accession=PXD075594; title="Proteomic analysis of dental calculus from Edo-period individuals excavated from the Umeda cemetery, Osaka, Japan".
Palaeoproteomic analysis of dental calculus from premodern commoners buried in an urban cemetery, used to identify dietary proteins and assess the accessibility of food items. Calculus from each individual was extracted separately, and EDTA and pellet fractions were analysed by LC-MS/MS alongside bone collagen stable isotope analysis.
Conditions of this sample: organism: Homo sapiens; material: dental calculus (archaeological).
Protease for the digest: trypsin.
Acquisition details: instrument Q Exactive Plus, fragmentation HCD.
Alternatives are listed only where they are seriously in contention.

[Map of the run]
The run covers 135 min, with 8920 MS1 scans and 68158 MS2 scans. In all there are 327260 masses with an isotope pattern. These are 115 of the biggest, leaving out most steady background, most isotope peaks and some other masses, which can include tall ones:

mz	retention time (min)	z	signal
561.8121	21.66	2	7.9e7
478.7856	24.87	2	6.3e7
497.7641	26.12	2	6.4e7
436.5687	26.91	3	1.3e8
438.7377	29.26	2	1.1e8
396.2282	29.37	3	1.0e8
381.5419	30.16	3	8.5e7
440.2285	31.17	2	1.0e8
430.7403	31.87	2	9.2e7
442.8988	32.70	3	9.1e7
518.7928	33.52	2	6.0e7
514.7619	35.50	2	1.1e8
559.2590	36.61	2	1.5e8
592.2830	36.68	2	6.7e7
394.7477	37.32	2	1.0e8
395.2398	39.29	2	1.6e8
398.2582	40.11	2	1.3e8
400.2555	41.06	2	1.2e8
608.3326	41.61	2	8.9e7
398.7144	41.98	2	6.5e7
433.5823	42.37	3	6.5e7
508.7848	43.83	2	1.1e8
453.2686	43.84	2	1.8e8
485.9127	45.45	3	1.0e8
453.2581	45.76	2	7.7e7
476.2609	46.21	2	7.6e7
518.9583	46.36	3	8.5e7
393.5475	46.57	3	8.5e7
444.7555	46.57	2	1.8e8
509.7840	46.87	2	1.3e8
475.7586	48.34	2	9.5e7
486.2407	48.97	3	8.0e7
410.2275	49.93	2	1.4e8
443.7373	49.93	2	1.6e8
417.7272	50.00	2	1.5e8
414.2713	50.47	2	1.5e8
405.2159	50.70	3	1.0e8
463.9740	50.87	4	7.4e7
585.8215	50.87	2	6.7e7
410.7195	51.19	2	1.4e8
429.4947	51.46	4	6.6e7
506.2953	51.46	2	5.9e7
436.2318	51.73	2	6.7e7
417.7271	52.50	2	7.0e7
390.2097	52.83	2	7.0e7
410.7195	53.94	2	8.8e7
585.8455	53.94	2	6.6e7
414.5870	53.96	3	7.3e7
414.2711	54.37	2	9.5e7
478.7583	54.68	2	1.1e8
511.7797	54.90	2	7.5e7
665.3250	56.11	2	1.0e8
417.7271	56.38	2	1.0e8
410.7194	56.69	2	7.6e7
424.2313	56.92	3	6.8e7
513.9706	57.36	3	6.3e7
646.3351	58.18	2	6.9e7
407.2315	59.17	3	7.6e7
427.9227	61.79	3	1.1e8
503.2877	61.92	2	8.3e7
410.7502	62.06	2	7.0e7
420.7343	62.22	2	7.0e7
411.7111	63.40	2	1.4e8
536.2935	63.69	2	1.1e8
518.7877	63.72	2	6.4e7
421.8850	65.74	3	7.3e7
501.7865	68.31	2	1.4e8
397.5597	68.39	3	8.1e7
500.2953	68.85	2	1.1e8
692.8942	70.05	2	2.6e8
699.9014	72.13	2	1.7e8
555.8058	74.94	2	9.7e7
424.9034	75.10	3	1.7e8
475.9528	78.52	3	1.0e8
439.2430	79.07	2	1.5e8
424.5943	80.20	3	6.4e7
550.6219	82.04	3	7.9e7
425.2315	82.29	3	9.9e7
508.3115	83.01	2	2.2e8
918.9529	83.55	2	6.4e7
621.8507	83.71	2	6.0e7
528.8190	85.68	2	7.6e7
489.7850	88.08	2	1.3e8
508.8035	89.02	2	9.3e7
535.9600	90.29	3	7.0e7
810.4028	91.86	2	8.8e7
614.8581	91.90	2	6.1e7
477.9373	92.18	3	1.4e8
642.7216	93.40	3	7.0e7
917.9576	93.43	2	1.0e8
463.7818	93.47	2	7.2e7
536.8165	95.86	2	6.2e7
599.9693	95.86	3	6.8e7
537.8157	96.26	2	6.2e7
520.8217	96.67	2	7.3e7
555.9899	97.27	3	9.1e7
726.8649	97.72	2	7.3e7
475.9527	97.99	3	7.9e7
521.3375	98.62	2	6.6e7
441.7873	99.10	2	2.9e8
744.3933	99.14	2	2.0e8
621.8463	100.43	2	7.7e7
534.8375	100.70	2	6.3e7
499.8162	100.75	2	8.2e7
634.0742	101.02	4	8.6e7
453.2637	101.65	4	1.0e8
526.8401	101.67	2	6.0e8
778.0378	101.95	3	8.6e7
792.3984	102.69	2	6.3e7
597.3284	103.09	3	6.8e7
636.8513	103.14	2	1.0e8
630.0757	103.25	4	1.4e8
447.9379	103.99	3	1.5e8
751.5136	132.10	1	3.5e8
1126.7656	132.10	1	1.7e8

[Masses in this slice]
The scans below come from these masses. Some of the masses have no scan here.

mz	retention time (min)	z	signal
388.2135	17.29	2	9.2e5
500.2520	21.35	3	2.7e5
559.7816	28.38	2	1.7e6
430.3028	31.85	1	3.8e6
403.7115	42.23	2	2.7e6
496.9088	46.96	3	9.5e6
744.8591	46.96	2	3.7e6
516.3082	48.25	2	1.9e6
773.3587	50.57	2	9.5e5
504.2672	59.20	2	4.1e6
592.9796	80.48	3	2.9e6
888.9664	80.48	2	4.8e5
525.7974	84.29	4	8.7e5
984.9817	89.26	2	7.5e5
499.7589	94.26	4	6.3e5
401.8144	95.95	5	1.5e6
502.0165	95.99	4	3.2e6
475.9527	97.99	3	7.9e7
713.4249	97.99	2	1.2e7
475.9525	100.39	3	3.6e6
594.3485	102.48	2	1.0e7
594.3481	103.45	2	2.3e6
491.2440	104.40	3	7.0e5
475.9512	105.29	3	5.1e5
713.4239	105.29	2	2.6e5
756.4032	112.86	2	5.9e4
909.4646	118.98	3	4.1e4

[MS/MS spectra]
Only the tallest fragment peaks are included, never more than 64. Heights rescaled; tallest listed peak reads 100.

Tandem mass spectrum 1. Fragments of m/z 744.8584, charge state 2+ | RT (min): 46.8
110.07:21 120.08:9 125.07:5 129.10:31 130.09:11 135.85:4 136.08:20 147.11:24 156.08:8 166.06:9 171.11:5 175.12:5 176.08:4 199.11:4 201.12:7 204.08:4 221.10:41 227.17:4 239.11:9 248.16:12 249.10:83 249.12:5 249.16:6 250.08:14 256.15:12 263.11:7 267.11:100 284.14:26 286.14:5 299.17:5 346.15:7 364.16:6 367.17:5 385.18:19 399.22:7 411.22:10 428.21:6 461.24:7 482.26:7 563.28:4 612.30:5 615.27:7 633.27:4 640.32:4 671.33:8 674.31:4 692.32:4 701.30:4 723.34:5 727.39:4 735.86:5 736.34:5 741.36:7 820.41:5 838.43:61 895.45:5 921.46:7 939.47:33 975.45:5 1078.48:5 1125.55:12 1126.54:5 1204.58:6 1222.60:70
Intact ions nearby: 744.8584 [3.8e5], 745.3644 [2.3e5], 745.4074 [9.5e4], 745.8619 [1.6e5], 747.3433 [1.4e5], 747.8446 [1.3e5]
Peaks accounted for:
147.11 y1 +K
248.16 y2 +T
411.22 y3 +Y
482.26 y4 +A
640.32 y6 +SA
838.43 y8 +PT
939.47 y9 +T
1125.55 y10 +W
563.28 y10++
1222.60 y11 +P
267.11 b2 +EH
364.16 b3 +P
1078.48 b10
129.10 y1-H2O
130.09 y1-NH3
820.41 y8-H2O
921.46 y9-H2O
461.24 y9-H2O++
1204.58 y11-H2O
671.33 y12-H2O++
249.10 b2-H2O
633.27 b5-H2O
239.11 a2
735.86 precursor-H2O++
736.34 precursor-NH3++
171.11 internal-TP-CO
199.11 internal-TP
284.14 internal-PW
286.14 internal-PTS
367.17 internal-PWT-H2O
385.18 internal-PWT
428.21 internal-PTSAA
110.07 imm(H)
136.08 imm(Y)
Suggested sequence: EHPWTPTSAAYTK
Estimated confidence: high, 99%

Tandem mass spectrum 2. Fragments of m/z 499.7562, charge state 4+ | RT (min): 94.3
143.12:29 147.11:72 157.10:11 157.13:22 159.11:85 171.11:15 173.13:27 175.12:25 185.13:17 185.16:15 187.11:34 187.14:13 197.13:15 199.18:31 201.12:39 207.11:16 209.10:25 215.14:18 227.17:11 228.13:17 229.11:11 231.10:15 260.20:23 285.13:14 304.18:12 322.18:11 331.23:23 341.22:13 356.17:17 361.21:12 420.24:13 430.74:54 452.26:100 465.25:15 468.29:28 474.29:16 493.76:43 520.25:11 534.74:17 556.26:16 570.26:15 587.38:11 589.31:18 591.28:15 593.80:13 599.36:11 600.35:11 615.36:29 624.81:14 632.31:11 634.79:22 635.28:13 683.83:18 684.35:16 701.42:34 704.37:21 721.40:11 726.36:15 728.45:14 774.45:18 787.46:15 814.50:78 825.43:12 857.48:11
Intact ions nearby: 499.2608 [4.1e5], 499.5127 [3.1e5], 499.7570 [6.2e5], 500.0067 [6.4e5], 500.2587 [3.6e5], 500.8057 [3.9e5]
Peaks accounted for:
147.11 y1 +K
260.20 y2 +L
331.23 y3 +A
468.29 y4 +H
615.36 y5 +F
728.45 y6 +I
857.48 y7 +E
520.25 b4
591.28 b5 +A
704.37 b6 +L
430.74 b7++ +R
534.74 b9++ +C[Trioxidation]G
570.26 b10++ +A
634.79 b11++ +E
420.24 y7-H2O++
207.11 a2
322.18 internal-HAL
356.17 internal-FHA
Suggested sequence: SFREALRC[Trioxidation]GAEIFHALK
Estimated confidence: fairly high, 85%

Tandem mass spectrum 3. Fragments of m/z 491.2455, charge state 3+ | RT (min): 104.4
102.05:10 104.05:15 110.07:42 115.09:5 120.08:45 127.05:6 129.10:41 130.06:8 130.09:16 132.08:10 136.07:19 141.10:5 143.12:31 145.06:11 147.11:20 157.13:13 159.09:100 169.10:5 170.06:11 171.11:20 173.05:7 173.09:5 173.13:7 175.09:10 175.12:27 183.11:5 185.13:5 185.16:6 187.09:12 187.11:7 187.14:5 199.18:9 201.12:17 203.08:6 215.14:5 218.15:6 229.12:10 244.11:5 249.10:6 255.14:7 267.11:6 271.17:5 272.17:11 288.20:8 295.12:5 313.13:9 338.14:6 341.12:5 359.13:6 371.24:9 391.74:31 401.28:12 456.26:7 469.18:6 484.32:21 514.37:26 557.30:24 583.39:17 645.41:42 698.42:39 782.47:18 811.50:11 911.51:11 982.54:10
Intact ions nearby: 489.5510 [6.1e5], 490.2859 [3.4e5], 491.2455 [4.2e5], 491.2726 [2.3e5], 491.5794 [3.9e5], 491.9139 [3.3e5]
Peaks accounted for:
175.12 y1 +R
288.20 y2 +L
401.28 y3 +I
514.37 y4 +L
645.41 y5 +M
782.47 y6 +H
391.74 y6++
911.51 y7 +E
456.26 y7++
982.54 y8 +A
557.30 y9++ +M
173.05 b2 +DG
359.13 b3 +W
271.17 y2-NH3
341.12 b3-H2O
145.06 a2
175.09 internal-MA-CO
203.08 internal-MA
244.11 internal-GW
249.10 internal-EH-H2O
267.11 internal-EH
338.14 internal-AEH
469.18 internal-MAEH
102.05 imm(E)
104.05 imm(M)
110.07 imm(H)
159.09 imm(W)
Suggested sequence: DGWMAEHMLILR
Estimated confidence: high, 99%

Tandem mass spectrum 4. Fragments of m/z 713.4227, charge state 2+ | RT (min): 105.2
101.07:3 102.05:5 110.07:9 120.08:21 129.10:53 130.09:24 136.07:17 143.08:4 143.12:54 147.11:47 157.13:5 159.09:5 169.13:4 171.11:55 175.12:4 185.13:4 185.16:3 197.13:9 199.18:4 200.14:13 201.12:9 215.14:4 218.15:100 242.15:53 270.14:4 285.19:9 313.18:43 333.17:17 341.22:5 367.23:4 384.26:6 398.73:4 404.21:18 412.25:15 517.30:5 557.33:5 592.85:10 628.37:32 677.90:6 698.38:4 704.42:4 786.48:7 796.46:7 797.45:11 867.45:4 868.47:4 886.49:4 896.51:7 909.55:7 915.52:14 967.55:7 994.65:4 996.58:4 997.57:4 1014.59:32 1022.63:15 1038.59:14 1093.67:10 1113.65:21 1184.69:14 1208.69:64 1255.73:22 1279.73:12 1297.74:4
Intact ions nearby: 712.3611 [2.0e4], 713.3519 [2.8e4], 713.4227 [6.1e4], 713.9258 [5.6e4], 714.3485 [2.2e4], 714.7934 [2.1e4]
Peaks accounted for:
147.11 y1 +K
218.15 y2 +A
333.17 y3 +D
404.21 y4 +A
517.30 y5 +L
786.48 y7 +RL
915.52 y8 +E
1014.59 y9 +V
1113.65 y10 +V
557.33 y10++
1184.69 y11 +A
592.85 y11++
1255.73 y12 +A
628.37 y12++
677.90 y13++ +V
171.11 b2 +AV
242.15 b3 +A
313.18 b4 +A
412.25 b5 +V
796.46 b8 +VER
398.73 b8++
909.55 b9 +L
1022.63 b10 +L
1093.67 b11 +A
1208.69 b12 +D
1279.73 b13 +A
129.10 y1-H2O
130.09 y1-NH3
200.14 y2-H2O
201.12 y2-NH3
996.58 y9-H2O
997.57 y9-NH3
143.12 a2
285.19 a4
384.26 a5
704.42 precursor-H2O++
143.08 internal-AA
157.13 internal-LA-CO
185.13 internal-LA
341.22 internal-VAAV
102.05 imm(E)
Suggested sequence: AVAAVVERLLADAK
Estimated confidence: high, 99%

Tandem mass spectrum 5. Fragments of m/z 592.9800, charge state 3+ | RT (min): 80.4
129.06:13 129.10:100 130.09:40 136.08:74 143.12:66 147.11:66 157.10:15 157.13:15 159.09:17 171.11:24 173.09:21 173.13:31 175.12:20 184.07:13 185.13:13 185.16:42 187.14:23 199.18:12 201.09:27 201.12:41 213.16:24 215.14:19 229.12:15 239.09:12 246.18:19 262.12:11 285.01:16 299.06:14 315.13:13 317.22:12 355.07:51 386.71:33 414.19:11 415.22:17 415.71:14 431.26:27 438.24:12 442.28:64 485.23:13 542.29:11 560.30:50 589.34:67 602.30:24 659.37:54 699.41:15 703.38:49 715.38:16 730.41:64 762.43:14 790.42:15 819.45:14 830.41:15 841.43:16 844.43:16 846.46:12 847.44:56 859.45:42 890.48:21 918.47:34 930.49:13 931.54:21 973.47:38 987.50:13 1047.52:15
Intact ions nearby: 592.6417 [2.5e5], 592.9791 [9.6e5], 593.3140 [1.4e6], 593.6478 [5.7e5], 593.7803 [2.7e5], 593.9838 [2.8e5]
Peaks accounted for:
147.11 y1 +K
246.18 y2 +V
317.22 y3 +A
431.26 y4 +N
560.30 y5 +E
659.37 y6 +V
730.41 y7 +A
859.45 y8 +E
930.49 y9 +A
987.50 y10 +G
442.28 b4
589.34 b5 +F
703.38 b6 +N
790.42 b7 +S
847.44 b8 +G
918.47 b9 +A
1047.52 b10 +E
129.10 y1-H2O
130.09 y1-NH3
542.29 y5-H2O
841.43 y8-H2O
386.71 b7-H2O++
830.41 b8-NH3
415.22 b8-H2O++
415.71 b8-NH3++
819.45 a8
890.48 a9
129.06 internal-GA
143.12 internal-AV-CO
157.13 internal-AL-CO
171.11 internal-AV
173.09 internal-TA
185.13 internal-AL
201.09 internal-AE
201.12 internal-VE-CO
229.12 internal-VE
262.12 internal-FN
315.13 internal-ENA
Suggested sequence: RTALFNSGAEAVENAVK
Estimated confidence: high, 99%

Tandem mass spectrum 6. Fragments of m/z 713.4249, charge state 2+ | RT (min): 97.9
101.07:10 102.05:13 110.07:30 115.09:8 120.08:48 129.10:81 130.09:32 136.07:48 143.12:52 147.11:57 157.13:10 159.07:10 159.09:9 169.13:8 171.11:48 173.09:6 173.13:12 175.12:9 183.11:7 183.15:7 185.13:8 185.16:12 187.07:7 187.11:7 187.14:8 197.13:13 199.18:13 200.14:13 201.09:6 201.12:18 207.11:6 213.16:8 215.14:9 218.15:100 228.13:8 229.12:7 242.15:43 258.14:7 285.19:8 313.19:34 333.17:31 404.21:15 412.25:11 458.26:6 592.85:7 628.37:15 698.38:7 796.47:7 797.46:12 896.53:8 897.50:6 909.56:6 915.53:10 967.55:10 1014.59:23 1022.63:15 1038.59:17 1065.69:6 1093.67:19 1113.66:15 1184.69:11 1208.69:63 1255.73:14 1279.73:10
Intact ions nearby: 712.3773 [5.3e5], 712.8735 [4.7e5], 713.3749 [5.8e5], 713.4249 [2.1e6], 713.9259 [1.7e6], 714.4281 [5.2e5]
Same precursor as scan 4, but 7 min earlier. Shared peaks include scan 4's y4, y8, y9, y10, y11, y11++, y12 and y12++.
Peaks accounted for:
147.11 y1 +K
218.15 y2 +A
333.17 y3 +D
404.21 y4 +A
915.53 y8
458.26 y8++
1014.59 y9 +V
1113.66 y10 +V
1184.69 y11 +A
592.85 y11++
1255.73 y12 +A
628.37 y12++
171.11 b2 +AV
242.15 b3 +A
313.19 b4 +A
412.25 b5 +V
796.47 b8 +VER
909.56 b9 +L
1022.63 b10 +L
1093.67 b11 +A
1208.69 b12 +D
1279.73 b13 +A
129.10 y1-H2O
130.09 y1-NH3
200.14 y2-H2O
201.12 y2-NH3
897.50 y8-H2O
143.12 a2
285.19 a4
157.13 internal-LA-CO
159.07 internal-AD-CO
185.13 internal-LA
187.07 internal-AD
229.12 internal-VE
102.05 imm(E)
Suggested sequence: AVAAVVERLLADAK
Estimated confidence: high, 99%

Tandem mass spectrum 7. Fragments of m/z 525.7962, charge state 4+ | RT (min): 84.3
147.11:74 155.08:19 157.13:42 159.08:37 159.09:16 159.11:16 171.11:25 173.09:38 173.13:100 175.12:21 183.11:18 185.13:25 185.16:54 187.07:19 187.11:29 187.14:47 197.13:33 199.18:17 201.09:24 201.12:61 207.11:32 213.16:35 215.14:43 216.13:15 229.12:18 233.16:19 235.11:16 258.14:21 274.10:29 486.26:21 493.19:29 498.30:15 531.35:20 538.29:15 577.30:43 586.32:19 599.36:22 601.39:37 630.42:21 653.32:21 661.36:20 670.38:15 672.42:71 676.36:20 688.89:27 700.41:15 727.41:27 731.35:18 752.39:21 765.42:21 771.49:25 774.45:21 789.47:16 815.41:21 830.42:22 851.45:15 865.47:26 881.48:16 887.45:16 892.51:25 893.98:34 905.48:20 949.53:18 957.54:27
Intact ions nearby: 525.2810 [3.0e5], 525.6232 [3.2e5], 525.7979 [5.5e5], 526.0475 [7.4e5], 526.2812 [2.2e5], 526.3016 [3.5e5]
Peaks accounted for:
147.11 y1 +K
672.42 y6
771.49 y7 +V
957.54 y9 +GE
765.42 y14++
893.98 y17++ +SGI
215.14 b2 +IT
197.13 b2-H2O
187.14 a2
258.14 internal-SGI
Suggested sequence: ITVSGISKEQ[Deamidated]VGEVAANIRK
Estimated confidence: medium, 80%

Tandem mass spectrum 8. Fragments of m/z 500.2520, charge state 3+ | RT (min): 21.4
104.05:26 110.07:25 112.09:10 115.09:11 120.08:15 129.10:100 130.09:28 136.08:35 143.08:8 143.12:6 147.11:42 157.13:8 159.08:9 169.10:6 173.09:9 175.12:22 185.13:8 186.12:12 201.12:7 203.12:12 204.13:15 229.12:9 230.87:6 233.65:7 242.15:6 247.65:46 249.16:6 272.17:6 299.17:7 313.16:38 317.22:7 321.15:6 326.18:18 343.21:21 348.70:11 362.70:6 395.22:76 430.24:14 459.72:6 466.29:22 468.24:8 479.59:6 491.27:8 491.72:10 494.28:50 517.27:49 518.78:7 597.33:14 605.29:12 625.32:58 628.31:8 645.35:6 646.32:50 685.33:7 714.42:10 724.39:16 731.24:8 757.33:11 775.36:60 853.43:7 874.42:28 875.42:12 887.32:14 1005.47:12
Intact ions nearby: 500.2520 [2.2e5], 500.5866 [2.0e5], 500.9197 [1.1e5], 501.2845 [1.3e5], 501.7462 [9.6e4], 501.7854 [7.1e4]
Peaks accounted for:
175.12 y1 +R
343.21 y3 +PA
430.24 y4 +S
517.27 y5 +S
646.32 y6 +E
775.36 y7 +E
874.42 y8 +V
1005.47 y9 +M
395.22 b3 +RTH
494.28 b4 +V
247.65 b4++
625.32 b5 +M
313.16 b5++
724.39 b6 +V
362.70 b6++
853.43 b7 +E
326.18 y3-NH3
628.31 y6-H2O
466.29 a4
597.33 a5
169.10 internal-PA
201.12 internal-VE-CO
229.12 internal-VE
104.05 imm(M)
110.07 imm(H)
112.09 imm(R-NH3)
Suggested sequence: RTHVMVEESSPAR
Estimated confidence: high, 99%

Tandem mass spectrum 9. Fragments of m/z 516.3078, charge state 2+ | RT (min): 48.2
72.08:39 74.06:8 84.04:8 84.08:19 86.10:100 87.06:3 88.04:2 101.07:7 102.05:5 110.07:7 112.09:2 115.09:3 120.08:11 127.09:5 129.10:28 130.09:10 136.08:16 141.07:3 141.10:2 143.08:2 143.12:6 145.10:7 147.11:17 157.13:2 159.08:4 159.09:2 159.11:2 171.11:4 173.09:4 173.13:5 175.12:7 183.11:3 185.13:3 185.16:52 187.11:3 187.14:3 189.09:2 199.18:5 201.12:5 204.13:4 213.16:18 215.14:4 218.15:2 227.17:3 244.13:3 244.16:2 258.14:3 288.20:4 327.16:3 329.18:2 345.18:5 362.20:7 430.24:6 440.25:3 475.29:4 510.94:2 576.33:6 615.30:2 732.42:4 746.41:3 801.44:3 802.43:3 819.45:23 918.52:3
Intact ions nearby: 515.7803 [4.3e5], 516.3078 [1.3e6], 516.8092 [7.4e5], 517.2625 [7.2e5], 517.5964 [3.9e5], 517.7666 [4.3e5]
Peaks accounted for: no assignments
Suggested sequence: unassigned

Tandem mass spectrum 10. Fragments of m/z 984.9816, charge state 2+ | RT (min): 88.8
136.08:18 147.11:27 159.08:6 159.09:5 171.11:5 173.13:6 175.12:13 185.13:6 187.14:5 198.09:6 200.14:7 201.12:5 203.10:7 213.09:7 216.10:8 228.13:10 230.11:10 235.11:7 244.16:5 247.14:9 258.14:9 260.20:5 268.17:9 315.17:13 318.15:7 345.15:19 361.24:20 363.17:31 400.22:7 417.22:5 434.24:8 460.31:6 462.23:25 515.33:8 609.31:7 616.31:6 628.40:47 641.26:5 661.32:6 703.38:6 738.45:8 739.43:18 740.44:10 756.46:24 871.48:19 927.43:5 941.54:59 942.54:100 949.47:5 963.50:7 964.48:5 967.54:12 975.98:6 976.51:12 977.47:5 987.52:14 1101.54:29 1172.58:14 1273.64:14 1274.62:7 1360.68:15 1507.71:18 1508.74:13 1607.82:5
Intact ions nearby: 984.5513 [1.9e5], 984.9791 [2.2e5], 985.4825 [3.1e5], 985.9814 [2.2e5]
Peaks accounted for:
147.11 y1 +K
260.20 y2 +I
361.24 y3 +T
460.31 y4 +V
628.40 y6 +PA
756.46 y7 +Q
871.48 y8 +N[Deamidated]
1101.54 y10 +DD
1172.58 y11 +A
1273.64 y12 +T
1360.68 y13 +S
1507.71 y14 +F
235.11 b2 +FS
363.17 b3 +Q
462.23 b4 +V
609.31 b5 +F
738.45 y7-H2O
739.43 y7-NH3
345.15 b3-H2O
434.24 a4
975.98 precursor-H2O++
171.11 internal-AV
173.13 internal-VT-CO
198.09 internal-SQ-H2O
200.14 internal-QV-CO
201.12 internal-VT
216.10 internal-SQ
228.13 internal-QV
247.14 internal-VF
268.17 internal-PAV
315.17 internal-SQV
Suggested sequence: FSQVFSTADDN[Deamidated]QPAVTIK
Estimated confidence: high, 98%

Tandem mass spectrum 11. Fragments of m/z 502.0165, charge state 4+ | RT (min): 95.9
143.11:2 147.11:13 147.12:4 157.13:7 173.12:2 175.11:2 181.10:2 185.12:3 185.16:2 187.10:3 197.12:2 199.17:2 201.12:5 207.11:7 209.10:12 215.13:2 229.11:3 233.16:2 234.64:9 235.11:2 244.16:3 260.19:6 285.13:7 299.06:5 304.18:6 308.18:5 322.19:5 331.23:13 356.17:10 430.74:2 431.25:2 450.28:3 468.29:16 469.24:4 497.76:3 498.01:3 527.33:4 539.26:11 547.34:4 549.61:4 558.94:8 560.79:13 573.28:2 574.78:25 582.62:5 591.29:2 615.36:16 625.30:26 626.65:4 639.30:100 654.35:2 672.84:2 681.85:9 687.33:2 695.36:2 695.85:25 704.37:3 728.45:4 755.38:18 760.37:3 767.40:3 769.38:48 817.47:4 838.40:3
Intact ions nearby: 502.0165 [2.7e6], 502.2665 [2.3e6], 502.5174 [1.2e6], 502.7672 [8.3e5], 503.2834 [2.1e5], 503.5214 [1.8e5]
Against scan 2, the neutral mass is about 9.04 Da heavier. Recurring here: scan 2's b5, b6, b7++, y3, y4, y5 and y6. Shifted by that mass, divided by the ion's charge: scan 2's b9++ to 539.26, b10++ to 574.78, b11++ to 639.30.
Peaks accounted for:
331.23 y3 +ALK
468.29 y4 +H
615.36 y5 +F
308.18 y5++
728.45 y6 +I
235.11 b2 +SF
591.29 b5 +REA
704.37 b6 +L
430.74 b7++ +R
539.26 b9++ +C[Carbamidomethyl]G
574.78 b10++ +A
639.30 b11++ +E
695.85 b12++ +I
769.38 b13++ +F
558.94 b14+++ +H
582.62 b15+++ +A
450.28 y4-H2O
187.10 b3-H2O++
573.28 b5-H2O
687.33 b12-NH3++
760.37 b13-H2O++
497.76 precursor-NH3++++
285.13 internal-FH
304.18 internal-FR
322.19 internal-HAL
356.17 internal-FHA
498.01 precursor-NH3++++ isotope
Suggested sequence: SFREALRC[Carbamidomethyl]GAEIFHALK
Estimated confidence: high, 99%

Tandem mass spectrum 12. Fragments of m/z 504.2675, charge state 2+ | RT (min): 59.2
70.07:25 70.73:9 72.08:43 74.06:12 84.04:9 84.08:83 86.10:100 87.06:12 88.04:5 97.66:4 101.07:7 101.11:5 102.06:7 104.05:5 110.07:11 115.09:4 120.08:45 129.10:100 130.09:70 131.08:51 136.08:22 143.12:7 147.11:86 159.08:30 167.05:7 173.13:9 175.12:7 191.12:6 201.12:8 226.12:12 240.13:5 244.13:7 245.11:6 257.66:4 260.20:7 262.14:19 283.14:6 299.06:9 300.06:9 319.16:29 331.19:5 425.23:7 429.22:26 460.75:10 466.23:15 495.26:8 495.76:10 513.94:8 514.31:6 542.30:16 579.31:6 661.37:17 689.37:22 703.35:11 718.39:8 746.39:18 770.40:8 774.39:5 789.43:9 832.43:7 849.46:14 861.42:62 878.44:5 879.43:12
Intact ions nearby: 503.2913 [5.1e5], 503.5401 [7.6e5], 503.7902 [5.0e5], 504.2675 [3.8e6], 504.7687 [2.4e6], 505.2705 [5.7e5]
Peaks accounted for:
147.11 y1 +K
262.14 y2 +D
319.16 y3 +G
466.23 y4 +F
579.31 y5 +L
849.46 y7 +NR
425.23 y7++
460.75 y8++ +A
159.08 b2 +SA
429.22 b4 +NR
542.30 b5 +L
689.37 b6 +F
746.39 b7 +G
861.42 b8 +D
129.10 y1-H2O
130.09 y1-NH3
244.13 y2-H2O
245.11 y2-NH3
718.39 y6-NH3
832.43 y7-NH3
131.08 a2
514.31 a5
661.37 a6
495.26 precursor-H2O++
495.76 precursor-NH3++
84.08 imm(K-NH3)
86.10 imm(L/I)
87.06 imm(N)
88.04 imm(D)
101.11 imm(K)
120.08 imm(F)
Suggested sequence: SANRLFGDK
Estimated confidence: high, 99%

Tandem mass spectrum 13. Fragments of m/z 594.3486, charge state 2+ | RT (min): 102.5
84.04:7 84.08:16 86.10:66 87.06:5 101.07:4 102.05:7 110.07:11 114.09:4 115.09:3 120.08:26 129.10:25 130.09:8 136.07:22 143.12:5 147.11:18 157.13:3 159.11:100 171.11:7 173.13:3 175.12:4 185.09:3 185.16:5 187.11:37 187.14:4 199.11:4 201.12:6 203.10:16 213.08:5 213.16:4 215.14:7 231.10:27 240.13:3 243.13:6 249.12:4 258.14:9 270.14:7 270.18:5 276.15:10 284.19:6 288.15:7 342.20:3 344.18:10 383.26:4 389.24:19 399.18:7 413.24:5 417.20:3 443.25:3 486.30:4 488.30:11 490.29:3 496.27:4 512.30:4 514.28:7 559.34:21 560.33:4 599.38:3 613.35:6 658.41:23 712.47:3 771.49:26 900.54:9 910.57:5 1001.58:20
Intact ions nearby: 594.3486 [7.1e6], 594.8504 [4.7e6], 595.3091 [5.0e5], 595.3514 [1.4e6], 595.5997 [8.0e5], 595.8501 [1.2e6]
Peaks accounted for:
147.11 y1 +K
276.15 y2 +E
389.24 y3 +L
488.30 y4 +V
559.34 y5 +A
658.41 y6 +V
771.49 y7 +L
900.54 y8 +E
1001.58 y9 +T
187.11 b2 +SV
288.15 b3 +T
417.20 b4 +E
129.10 y1-H2O
130.09 y1-NH3
258.14 y2-H2O
270.14 b3-H2O
399.18 b4-H2O
159.11 a2
143.12 internal-VA-CO
171.11 internal-VA
173.13 internal-VT-CO
185.16 internal-LV-CO
201.12 internal-VT
203.10 internal-TE-CO
213.08 internal-TE-H2O
213.16 internal-LV
215.14 internal-EL-CO
231.10 internal-TE
243.13 internal-EL
270.18 internal-VAV
284.19 internal-LVA
342.20 internal-ELV
344.18 internal-TEL
383.26 internal-LVAV
413.24 internal-ELVA
443.25 internal-VTEL
84.04 imm(E-H2O)
84.08 imm(K-NH3)
86.10 imm(L/I)
102.05 imm(E)
Suggested sequence: SVTELVAVLEK
Estimated confidence: high, 99%

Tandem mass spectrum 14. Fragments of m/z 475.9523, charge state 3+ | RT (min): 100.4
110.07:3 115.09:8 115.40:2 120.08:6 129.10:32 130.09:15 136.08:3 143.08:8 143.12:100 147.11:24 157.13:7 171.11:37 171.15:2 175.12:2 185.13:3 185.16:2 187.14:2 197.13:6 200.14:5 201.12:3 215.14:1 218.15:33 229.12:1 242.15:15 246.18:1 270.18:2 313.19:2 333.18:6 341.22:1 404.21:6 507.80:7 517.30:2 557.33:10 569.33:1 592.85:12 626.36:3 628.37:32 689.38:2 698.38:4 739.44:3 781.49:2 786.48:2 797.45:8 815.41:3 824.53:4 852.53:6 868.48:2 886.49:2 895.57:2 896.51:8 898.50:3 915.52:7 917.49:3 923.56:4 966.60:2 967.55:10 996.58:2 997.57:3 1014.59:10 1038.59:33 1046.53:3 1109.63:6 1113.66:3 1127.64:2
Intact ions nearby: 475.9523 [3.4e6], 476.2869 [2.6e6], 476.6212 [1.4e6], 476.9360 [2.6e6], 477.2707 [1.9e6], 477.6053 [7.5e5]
Same neutral mass as scan 6, at another charge, but 3 min later. Shared peaks include scan 6's y2, y3, y4, y8, y9, y10, y11++ and y12++.
Peaks accounted for:
147.11 y1 +K
218.15 y2 +A
333.18 y3 +D
404.21 y4 +A
517.30 y5 +L
786.48 y7 +RL
915.52 y8 +E
1014.59 y9 +V
507.80 y9++
1113.66 y10 +V
557.33 y10++
592.85 y11++ +A
628.37 y12++ +A
171.11 b2 +AV
242.15 b3 +A
313.19 b4 +A
129.10 y1-H2O
130.09 y1-NH3
200.14 y2-H2O
201.12 y2-NH3
898.50 y8-NH3
996.58 y9-H2O
997.57 y9-NH3
143.12 a2
115.09 internal-AA-CO
143.08 internal-AA
157.13 internal-LA-CO
185.13 internal-LA
229.12 internal-VE
270.18 internal-AVV
341.22 internal-VAAV
Suggested sequence: AVAAVVERLLADAK
Estimated confidence: high, 99%

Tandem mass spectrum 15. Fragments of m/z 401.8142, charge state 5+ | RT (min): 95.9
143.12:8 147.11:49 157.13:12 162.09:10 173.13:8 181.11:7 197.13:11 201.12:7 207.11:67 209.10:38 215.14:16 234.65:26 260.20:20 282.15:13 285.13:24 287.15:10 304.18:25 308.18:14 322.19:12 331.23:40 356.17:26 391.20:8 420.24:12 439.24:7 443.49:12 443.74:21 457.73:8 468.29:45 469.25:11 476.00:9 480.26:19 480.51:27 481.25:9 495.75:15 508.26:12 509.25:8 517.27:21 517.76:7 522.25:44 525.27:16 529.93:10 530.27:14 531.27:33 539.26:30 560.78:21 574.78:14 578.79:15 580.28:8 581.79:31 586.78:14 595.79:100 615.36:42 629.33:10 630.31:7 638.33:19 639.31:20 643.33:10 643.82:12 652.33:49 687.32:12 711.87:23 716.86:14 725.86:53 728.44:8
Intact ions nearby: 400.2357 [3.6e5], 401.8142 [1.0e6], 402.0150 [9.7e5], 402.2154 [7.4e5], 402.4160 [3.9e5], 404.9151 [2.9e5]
The same neutral mass as scan 11, in a different charge state and at about the same time. The peaks in common include that scan's b9++, b10++, b11++, y3, y4, y5, y5++ and y6.
Peaks accounted for:
147.11 y1 +K
260.20 y2 +L
331.23 y3 +A
468.29 y4 +H
234.65 y4++
615.36 y5 +F
308.18 y5++
728.44 y6 +I
391.20 b3 +SFR
539.26 b9++
574.78 b10++ +A
639.31 b11++ +E
420.24 y7-H2O++
207.11 a2
322.19 internal-HAL
356.17 internal-FHA
469.25 internal-IFHA
Suggested sequence: SFREALRC[Carbamidomethyl]GAEIFHALK
Estimated confidence: high, 99%

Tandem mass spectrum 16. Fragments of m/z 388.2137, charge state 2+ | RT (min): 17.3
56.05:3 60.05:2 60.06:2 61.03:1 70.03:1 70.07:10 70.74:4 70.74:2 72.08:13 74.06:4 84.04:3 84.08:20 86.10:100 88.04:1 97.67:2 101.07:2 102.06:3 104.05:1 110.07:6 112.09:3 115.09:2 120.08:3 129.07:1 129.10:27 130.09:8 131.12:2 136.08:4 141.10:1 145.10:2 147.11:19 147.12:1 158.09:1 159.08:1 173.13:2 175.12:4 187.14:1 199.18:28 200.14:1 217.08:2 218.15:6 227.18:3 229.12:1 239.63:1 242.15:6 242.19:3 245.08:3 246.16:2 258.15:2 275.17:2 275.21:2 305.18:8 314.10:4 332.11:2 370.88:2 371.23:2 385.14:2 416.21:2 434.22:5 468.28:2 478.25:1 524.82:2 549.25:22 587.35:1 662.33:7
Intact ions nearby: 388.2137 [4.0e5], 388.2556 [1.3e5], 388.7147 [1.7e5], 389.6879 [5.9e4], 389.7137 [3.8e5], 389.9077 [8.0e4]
Peaks accounted for:
147.11 y1 +K
218.15 y2 +A
305.18 y3 +S
434.22 y4 +E
549.25 y5 +D
662.33 y6 +I
227.18 b2 +LI
129.10 y1-H2O
130.09 y1-NH3
200.14 y2-H2O
416.21 y4-H2O
199.18 a2
159.08 internal-SA
217.08 internal-ES
229.12 internal-ID
245.08 internal-DE
314.10 internal-DES-H2O
332.11 internal-DES
60.05 imm(S)
84.04 imm(E-H2O)
84.08 imm(K-NH3)
86.10 imm(L/I)
88.04 imm(D)
102.06 imm(E)
Suggested sequence: LIDESAK
Estimated confidence: high, 99%

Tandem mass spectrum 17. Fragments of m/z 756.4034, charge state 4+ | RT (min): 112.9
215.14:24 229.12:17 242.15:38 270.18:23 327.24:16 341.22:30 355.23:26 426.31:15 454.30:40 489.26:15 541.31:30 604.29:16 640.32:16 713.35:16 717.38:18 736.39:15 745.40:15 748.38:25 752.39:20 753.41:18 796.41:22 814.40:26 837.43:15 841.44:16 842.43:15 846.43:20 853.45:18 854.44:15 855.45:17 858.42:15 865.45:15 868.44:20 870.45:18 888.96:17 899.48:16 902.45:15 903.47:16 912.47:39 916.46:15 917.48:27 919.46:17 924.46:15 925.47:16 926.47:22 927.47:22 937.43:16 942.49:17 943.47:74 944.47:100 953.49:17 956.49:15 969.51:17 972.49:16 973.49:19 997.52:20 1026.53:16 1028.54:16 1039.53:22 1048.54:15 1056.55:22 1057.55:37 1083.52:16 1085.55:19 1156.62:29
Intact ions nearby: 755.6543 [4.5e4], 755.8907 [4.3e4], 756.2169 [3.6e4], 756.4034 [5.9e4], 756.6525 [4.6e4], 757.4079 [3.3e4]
Peaks accounted for:
713.35 y7
814.40 y8 +T
927.47 y9 +I
1028.54 y10 +T
1085.55 y11 +G
541.31 b5
953.49 b8 +PWE
748.38 b13++
855.45 b15++ +IT
912.47 b16++ +N
997.52 b18++ +LG
902.45 b25+++
1026.53 y20-NH3++
796.41 b14-NH3++
846.43 b15-H2O++
903.47 b16-H2O++
1039.53 b19-NH3++
270.18 internal-GIV
Suggested sequence: RGIVDPWEAVRTDITNLGTITGHSDVAK picked at isotope +1
Estimated confidence: fairly high, 90%

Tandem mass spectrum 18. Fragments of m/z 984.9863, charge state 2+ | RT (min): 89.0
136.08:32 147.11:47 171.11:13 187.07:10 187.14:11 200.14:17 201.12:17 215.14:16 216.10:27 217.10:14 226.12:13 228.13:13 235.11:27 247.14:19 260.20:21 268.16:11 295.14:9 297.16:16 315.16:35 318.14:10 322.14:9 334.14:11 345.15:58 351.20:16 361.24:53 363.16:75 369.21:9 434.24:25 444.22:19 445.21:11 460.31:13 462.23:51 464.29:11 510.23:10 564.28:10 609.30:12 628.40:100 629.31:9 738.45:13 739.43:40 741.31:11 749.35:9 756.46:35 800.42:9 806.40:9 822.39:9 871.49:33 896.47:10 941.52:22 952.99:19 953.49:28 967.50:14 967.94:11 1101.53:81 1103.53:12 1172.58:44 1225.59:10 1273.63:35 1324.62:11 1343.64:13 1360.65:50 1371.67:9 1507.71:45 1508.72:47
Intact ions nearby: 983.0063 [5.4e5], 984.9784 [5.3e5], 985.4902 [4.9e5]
Same precursor as scan 10 and at about the same time. Shared peaks include scan 10's y4, y6, y7, y8, y10, y11, y12 and y14.
Peaks accounted for:
147.11 y1 +K
260.20 y2 +I
361.24 y3 +T
460.31 y4 +V
628.40 y6 +PA
756.46 y7 +Q
871.49 y8 +N[Deamidated]
1101.53 y10 +DD
1172.58 y11 +A
1273.63 y12 +T
1360.65 y13 +S
1507.71 y14 +F
235.11 b2 +FS
363.16 b3 +Q
462.23 b4 +V
609.30 b5 +F
738.45 y7-H2O
739.43 y7-NH3
1343.64 y13-NH3
217.10 b2-H2O
345.15 b3-H2O
444.22 b4-H2O
445.21 b4-NH3
434.24 a4
171.11 internal-AV
187.07 internal-AD
187.14 internal-TI-CO
200.14 internal-QV-CO
201.12 internal-VT
215.14 internal-TI
216.10 internal-SQ
226.12 internal-QP
228.13 internal-QV
247.14 internal-VF
268.16 internal-PAV
297.16 internal-QPA
315.16 internal-SQV
369.21 internal-PAVT
1508.72 y14 isotope
Suggested sequence: FSQVFSTADDN[Deamidated]QPAVTIK
Estimated confidence: high, 98%

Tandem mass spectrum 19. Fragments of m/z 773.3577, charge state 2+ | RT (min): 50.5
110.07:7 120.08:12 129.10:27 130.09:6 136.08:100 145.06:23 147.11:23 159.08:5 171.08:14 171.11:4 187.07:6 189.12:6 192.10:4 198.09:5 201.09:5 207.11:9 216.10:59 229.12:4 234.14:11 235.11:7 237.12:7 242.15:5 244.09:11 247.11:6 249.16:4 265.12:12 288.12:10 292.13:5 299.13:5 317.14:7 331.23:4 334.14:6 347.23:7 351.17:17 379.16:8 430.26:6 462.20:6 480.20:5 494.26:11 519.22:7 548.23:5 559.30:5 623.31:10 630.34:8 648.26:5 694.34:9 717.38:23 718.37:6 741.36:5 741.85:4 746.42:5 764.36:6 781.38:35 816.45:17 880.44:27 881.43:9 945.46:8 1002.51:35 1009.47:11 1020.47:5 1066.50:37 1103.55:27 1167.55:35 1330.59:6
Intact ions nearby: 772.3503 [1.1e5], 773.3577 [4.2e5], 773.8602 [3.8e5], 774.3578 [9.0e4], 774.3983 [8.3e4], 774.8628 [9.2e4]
Peaks accounted for:
147.11 y1 +K
234.14 y2 +S
347.23 y3 +L
494.26 y4 +M[Oxidation]
623.31 y5 +E
694.34 y6 +A
781.38 y7 +S
880.44 y8 +V
1066.50 y10 +GE
1167.55 y11 +T
145.06 b2 +SG
216.10 b3 +A
379.16 b4 +Y
480.20 b5 +T
129.10 y1-H2O
130.09 y1-NH3
430.26 y4-CH4SO
559.30 y5-CH4SO
630.34 y6-CH4SO
717.38 y7-CH4SO
1002.51 y10-CH4SO
1103.55 y11-CH4SO
198.09 b3-H2O
462.20 b5-H2O
519.22 b6-H2O
648.26 b7-H2O
351.17 a4
741.36 precursor-CH4SO++
159.08 internal-TG
187.07 internal-GE
201.09 internal-AE
207.11 internal-AY-CO
229.12 internal-EV
235.11 internal-AY
237.12 internal-YT-CO
247.11 internal-YT-H2O
265.12 internal-YT
288.12 internal-TGE
292.13 internal-GAY
136.08 imm(Y)
Suggested sequence: SGAYTGEVSAEM[Oxidation]LSK
Estimated confidence: high, 99%

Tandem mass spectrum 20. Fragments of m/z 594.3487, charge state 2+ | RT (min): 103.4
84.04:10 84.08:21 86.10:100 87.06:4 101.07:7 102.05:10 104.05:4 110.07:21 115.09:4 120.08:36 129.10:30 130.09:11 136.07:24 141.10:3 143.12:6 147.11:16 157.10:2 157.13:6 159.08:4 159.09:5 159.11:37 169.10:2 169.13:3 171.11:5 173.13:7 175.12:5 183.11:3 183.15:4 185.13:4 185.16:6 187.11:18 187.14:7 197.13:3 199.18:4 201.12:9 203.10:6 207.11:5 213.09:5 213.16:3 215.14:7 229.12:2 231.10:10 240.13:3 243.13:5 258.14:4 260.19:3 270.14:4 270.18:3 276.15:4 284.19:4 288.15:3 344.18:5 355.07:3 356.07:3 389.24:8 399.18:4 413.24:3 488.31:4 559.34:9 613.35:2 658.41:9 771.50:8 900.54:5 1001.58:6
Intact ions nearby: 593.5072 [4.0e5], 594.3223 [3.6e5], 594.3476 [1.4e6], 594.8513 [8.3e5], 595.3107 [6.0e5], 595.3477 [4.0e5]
Same precursor as scan 13. The peaks in common include scan 13's y2, y3, y4, y5, y6, y7, y8 and y9.
Peaks accounted for:
147.11 y1 +K
276.15 y2 +E
389.24 y3 +L
488.31 y4 +V
559.34 y5 +A
658.41 y6 +V
771.50 y7 +L
900.54 y8 +E
1001.58 y9 +T
187.11 b2 +SV
288.15 b3 +T
129.10 y1-H2O
130.09 y1-NH3
258.14 y2-H2O
169.10 b2-H2O
270.14 b3-H2O
399.18 b4-H2O
159.11 a2
143.12 internal-VA-CO
171.11 internal-VA
173.13 internal-VT-CO
183.11 internal-VT-H2O
185.16 internal-LV-CO
201.12 internal-VT
203.10 internal-TE-CO
213.09 internal-TE-H2O
213.16 internal-LV
215.14 internal-EL-CO
231.10 internal-TE
243.13 internal-EL
270.18 internal-VAV
284.19 internal-LVA
344.18 internal-TEL
413.24 internal-ELVA
84.04 imm(E-H2O)
84.08 imm(K-NH3)
86.10 imm(L/I)
102.05 imm(E)
Suggested sequence: SVTELVAVLEK
Estimated confidence: high, 99%

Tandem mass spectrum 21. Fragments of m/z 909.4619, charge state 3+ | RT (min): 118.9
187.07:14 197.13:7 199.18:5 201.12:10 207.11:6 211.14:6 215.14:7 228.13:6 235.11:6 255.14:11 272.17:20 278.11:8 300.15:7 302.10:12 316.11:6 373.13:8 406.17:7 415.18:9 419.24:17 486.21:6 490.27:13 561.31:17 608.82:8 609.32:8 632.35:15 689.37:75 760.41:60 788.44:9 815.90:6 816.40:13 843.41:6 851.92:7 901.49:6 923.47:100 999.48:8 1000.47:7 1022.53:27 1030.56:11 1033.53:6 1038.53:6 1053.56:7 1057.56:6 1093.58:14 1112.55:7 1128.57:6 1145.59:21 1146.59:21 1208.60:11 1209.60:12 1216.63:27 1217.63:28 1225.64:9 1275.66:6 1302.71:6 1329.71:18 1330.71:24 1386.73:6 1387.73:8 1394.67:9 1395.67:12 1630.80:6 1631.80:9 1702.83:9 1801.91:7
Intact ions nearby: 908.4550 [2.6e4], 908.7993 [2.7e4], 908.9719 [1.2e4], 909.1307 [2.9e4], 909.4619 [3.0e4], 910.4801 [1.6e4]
Peaks accounted for:
272.17 y2 +PR
419.24 y3 +F
490.27 y4 +A
561.31 y5 +A
689.37 y7 +GA
760.41 y8 +A
923.47 y9 +Y
1022.53 y10 +V
1093.58 y11 +A
1208.60 y12 +D
1394.67 y14 +GE
278.11 b2 +YN
406.17 b3 +Q
788.44 b6 +LLR
1030.56 b8 +IE
1145.59 b9 +D
1216.63 b10 +A
608.82 b10++
1329.71 b11 +L
1386.73 b12 +G
1630.80 b14 +ED
815.90 b14++
255.14 y2-NH3
1128.57 b9-NH3
187.07 internal-DA
207.11 internal-YA-CO
235.11 internal-YA
300.15 internal-DAL
302.10 internal-GED
316.11 internal-EDA
373.13 internal-GEDA
415.18 internal-LGED
609.32 b10++ isotope
816.40 b14++ isotope
1146.59 b9 isotope
1209.60 y12 isotope
1217.63 b10 isotope
1330.71 b11 isotope
1387.73 b12 isotope
1395.67 y14 isotope
1631.80 b14 isotope
Suggested sequence: YNQLLRIEDALGEDAVYAGAAAFPR picked at isotope +3
Estimated confidence: fairly high, 90%

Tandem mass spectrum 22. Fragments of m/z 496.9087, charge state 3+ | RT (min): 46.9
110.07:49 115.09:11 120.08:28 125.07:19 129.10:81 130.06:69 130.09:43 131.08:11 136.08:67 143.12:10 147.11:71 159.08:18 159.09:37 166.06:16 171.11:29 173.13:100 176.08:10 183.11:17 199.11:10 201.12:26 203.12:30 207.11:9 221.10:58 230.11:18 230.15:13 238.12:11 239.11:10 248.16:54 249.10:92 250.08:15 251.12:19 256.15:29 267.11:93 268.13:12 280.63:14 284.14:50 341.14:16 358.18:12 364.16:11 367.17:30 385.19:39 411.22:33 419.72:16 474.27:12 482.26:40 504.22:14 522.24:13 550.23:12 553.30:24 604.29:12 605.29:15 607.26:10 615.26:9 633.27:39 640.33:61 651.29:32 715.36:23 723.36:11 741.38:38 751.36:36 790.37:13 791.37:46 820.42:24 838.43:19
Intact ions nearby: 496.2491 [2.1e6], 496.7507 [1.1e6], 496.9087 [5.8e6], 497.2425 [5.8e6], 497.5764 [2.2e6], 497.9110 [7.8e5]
Same neutral mass as scan 1, in a different charge state and at about the same time. The peaks in common include that scan's b2, b3, y1, y2, y3, y4, y6 and y8.
Peaks accounted for:
147.11 y1 +K
248.16 y2 +T
411.22 y3 +Y
482.26 y4 +A
553.30 y5 +A
640.33 y6 +S
741.38 y7 +T
838.43 y8 +P
419.72 y8++
267.11 b2 +EH
364.16 b3 +P
550.23 b4 +W
651.29 b5 +T
129.10 y1-H2O
130.09 y1-NH3
230.15 y2-H2O
723.36 y7-H2O
820.42 y8-H2O
249.10 b2-H2O
633.27 b5-H2O
239.11 a2
131.08 internal-SA-CO
159.08 internal-SA
171.11 internal-TP-CO
199.11 internal-TP
230.11 internal-SAA
284.14 internal-PW
367.17 internal-PWT-H2O
385.19 internal-PWT
110.07 imm(H)
136.08 imm(Y)
159.09 imm(W)
Suggested sequence: EHPWTPTSAAYTK
Estimated confidence: high, 99%

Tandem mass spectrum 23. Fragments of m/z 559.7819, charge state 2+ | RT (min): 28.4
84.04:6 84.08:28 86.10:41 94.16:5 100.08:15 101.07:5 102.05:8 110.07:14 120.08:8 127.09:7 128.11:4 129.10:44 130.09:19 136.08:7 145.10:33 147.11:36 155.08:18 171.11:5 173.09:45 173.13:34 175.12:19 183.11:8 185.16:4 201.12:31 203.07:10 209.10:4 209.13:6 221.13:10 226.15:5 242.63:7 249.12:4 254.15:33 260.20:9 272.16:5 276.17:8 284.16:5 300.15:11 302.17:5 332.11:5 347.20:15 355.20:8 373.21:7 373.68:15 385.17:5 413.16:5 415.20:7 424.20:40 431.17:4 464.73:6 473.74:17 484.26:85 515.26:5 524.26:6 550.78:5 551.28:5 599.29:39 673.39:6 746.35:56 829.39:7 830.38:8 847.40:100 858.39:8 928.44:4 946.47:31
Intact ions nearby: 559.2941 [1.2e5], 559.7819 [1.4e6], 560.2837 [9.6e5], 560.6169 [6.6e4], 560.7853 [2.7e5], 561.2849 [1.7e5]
Peaks accounted for:
175.12 y1 +R
276.17 y2 +T
347.20 y3 +A
484.26 y4 +H
599.29 y5 +D
300.15 y5++
746.35 y6 +F
373.68 y6++
847.40 y7 +T
424.20 y7++
946.47 y8 +V
473.74 y8++
524.26 y9++ +T
173.09 b2 +AT
272.16 b3 +V
373.21 b4 +T
829.39 y7-H2O
415.20 y7-H2O++
464.73 y8-H2O++
515.26 y9-H2O++
155.08 b2-H2O
254.15 b3-H2O
355.20 b4-H2O
145.10 a2
550.78 precursor-H2O++
173.13 internal-TV-CO
183.11 internal-TV-H2O
201.12 internal-TV
209.10 internal-HA
221.13 internal-TF-CO
249.12 internal-TF
284.16 internal-TVT-H2O
302.17 internal-TVT
110.07 imm(H)
120.08 imm(F)
551.28 precursor-H2O++ isotope
Suggested sequence: ATVTFDHATR
Estimated confidence: high, 99%

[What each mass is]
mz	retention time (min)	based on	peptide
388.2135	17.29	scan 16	LIDESAK
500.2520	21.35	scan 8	RTHVMVEESSPAR
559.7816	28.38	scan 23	ATVTFDHATR
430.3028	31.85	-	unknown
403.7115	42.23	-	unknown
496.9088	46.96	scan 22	EHPWTPTSAAYTK
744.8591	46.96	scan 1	EHPWTPTSAAYTK
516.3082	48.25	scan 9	unknown
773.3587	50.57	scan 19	SGAYTGEVSAEM[Oxidation]LSK
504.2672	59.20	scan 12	SANRLFGDK
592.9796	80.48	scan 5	RTALFNSGAEAVENAVK
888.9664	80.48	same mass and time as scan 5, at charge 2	RTALFNSGAEAVENAVK
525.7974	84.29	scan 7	ITVSGISKEQ[Deamidated]VGEVAANIRK (uncertain)
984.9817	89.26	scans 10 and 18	FSQVFSTADDN[Deamidated]QPAVTIK
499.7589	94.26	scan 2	SFREALRC[Trioxidation]GAEIFHALK
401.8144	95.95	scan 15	SFREALRC[Carbamidomethyl]GAEIFHALK
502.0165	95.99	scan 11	SFREALRC[Carbamidomethyl]GAEIFHALK
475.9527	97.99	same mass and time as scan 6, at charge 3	AVAAVVERLLADAK
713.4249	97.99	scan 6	AVAAVVERLLADAK
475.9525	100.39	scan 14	AVAAVVERLLADAK
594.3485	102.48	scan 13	SVTELVAVLEK
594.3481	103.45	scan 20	SVTELVAVLEK
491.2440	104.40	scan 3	DGWMAEHMLILR
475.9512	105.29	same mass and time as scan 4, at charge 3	AVAAVVERLLADAK
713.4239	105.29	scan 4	AVAAVVERLLADAK
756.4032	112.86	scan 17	RGIVDPWEAVRTDITNLGTITGHSDVAK picked at isotope +1
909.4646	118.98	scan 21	YNQLLRIEDALGEDAVYAGAAAFPR picked at isotope +3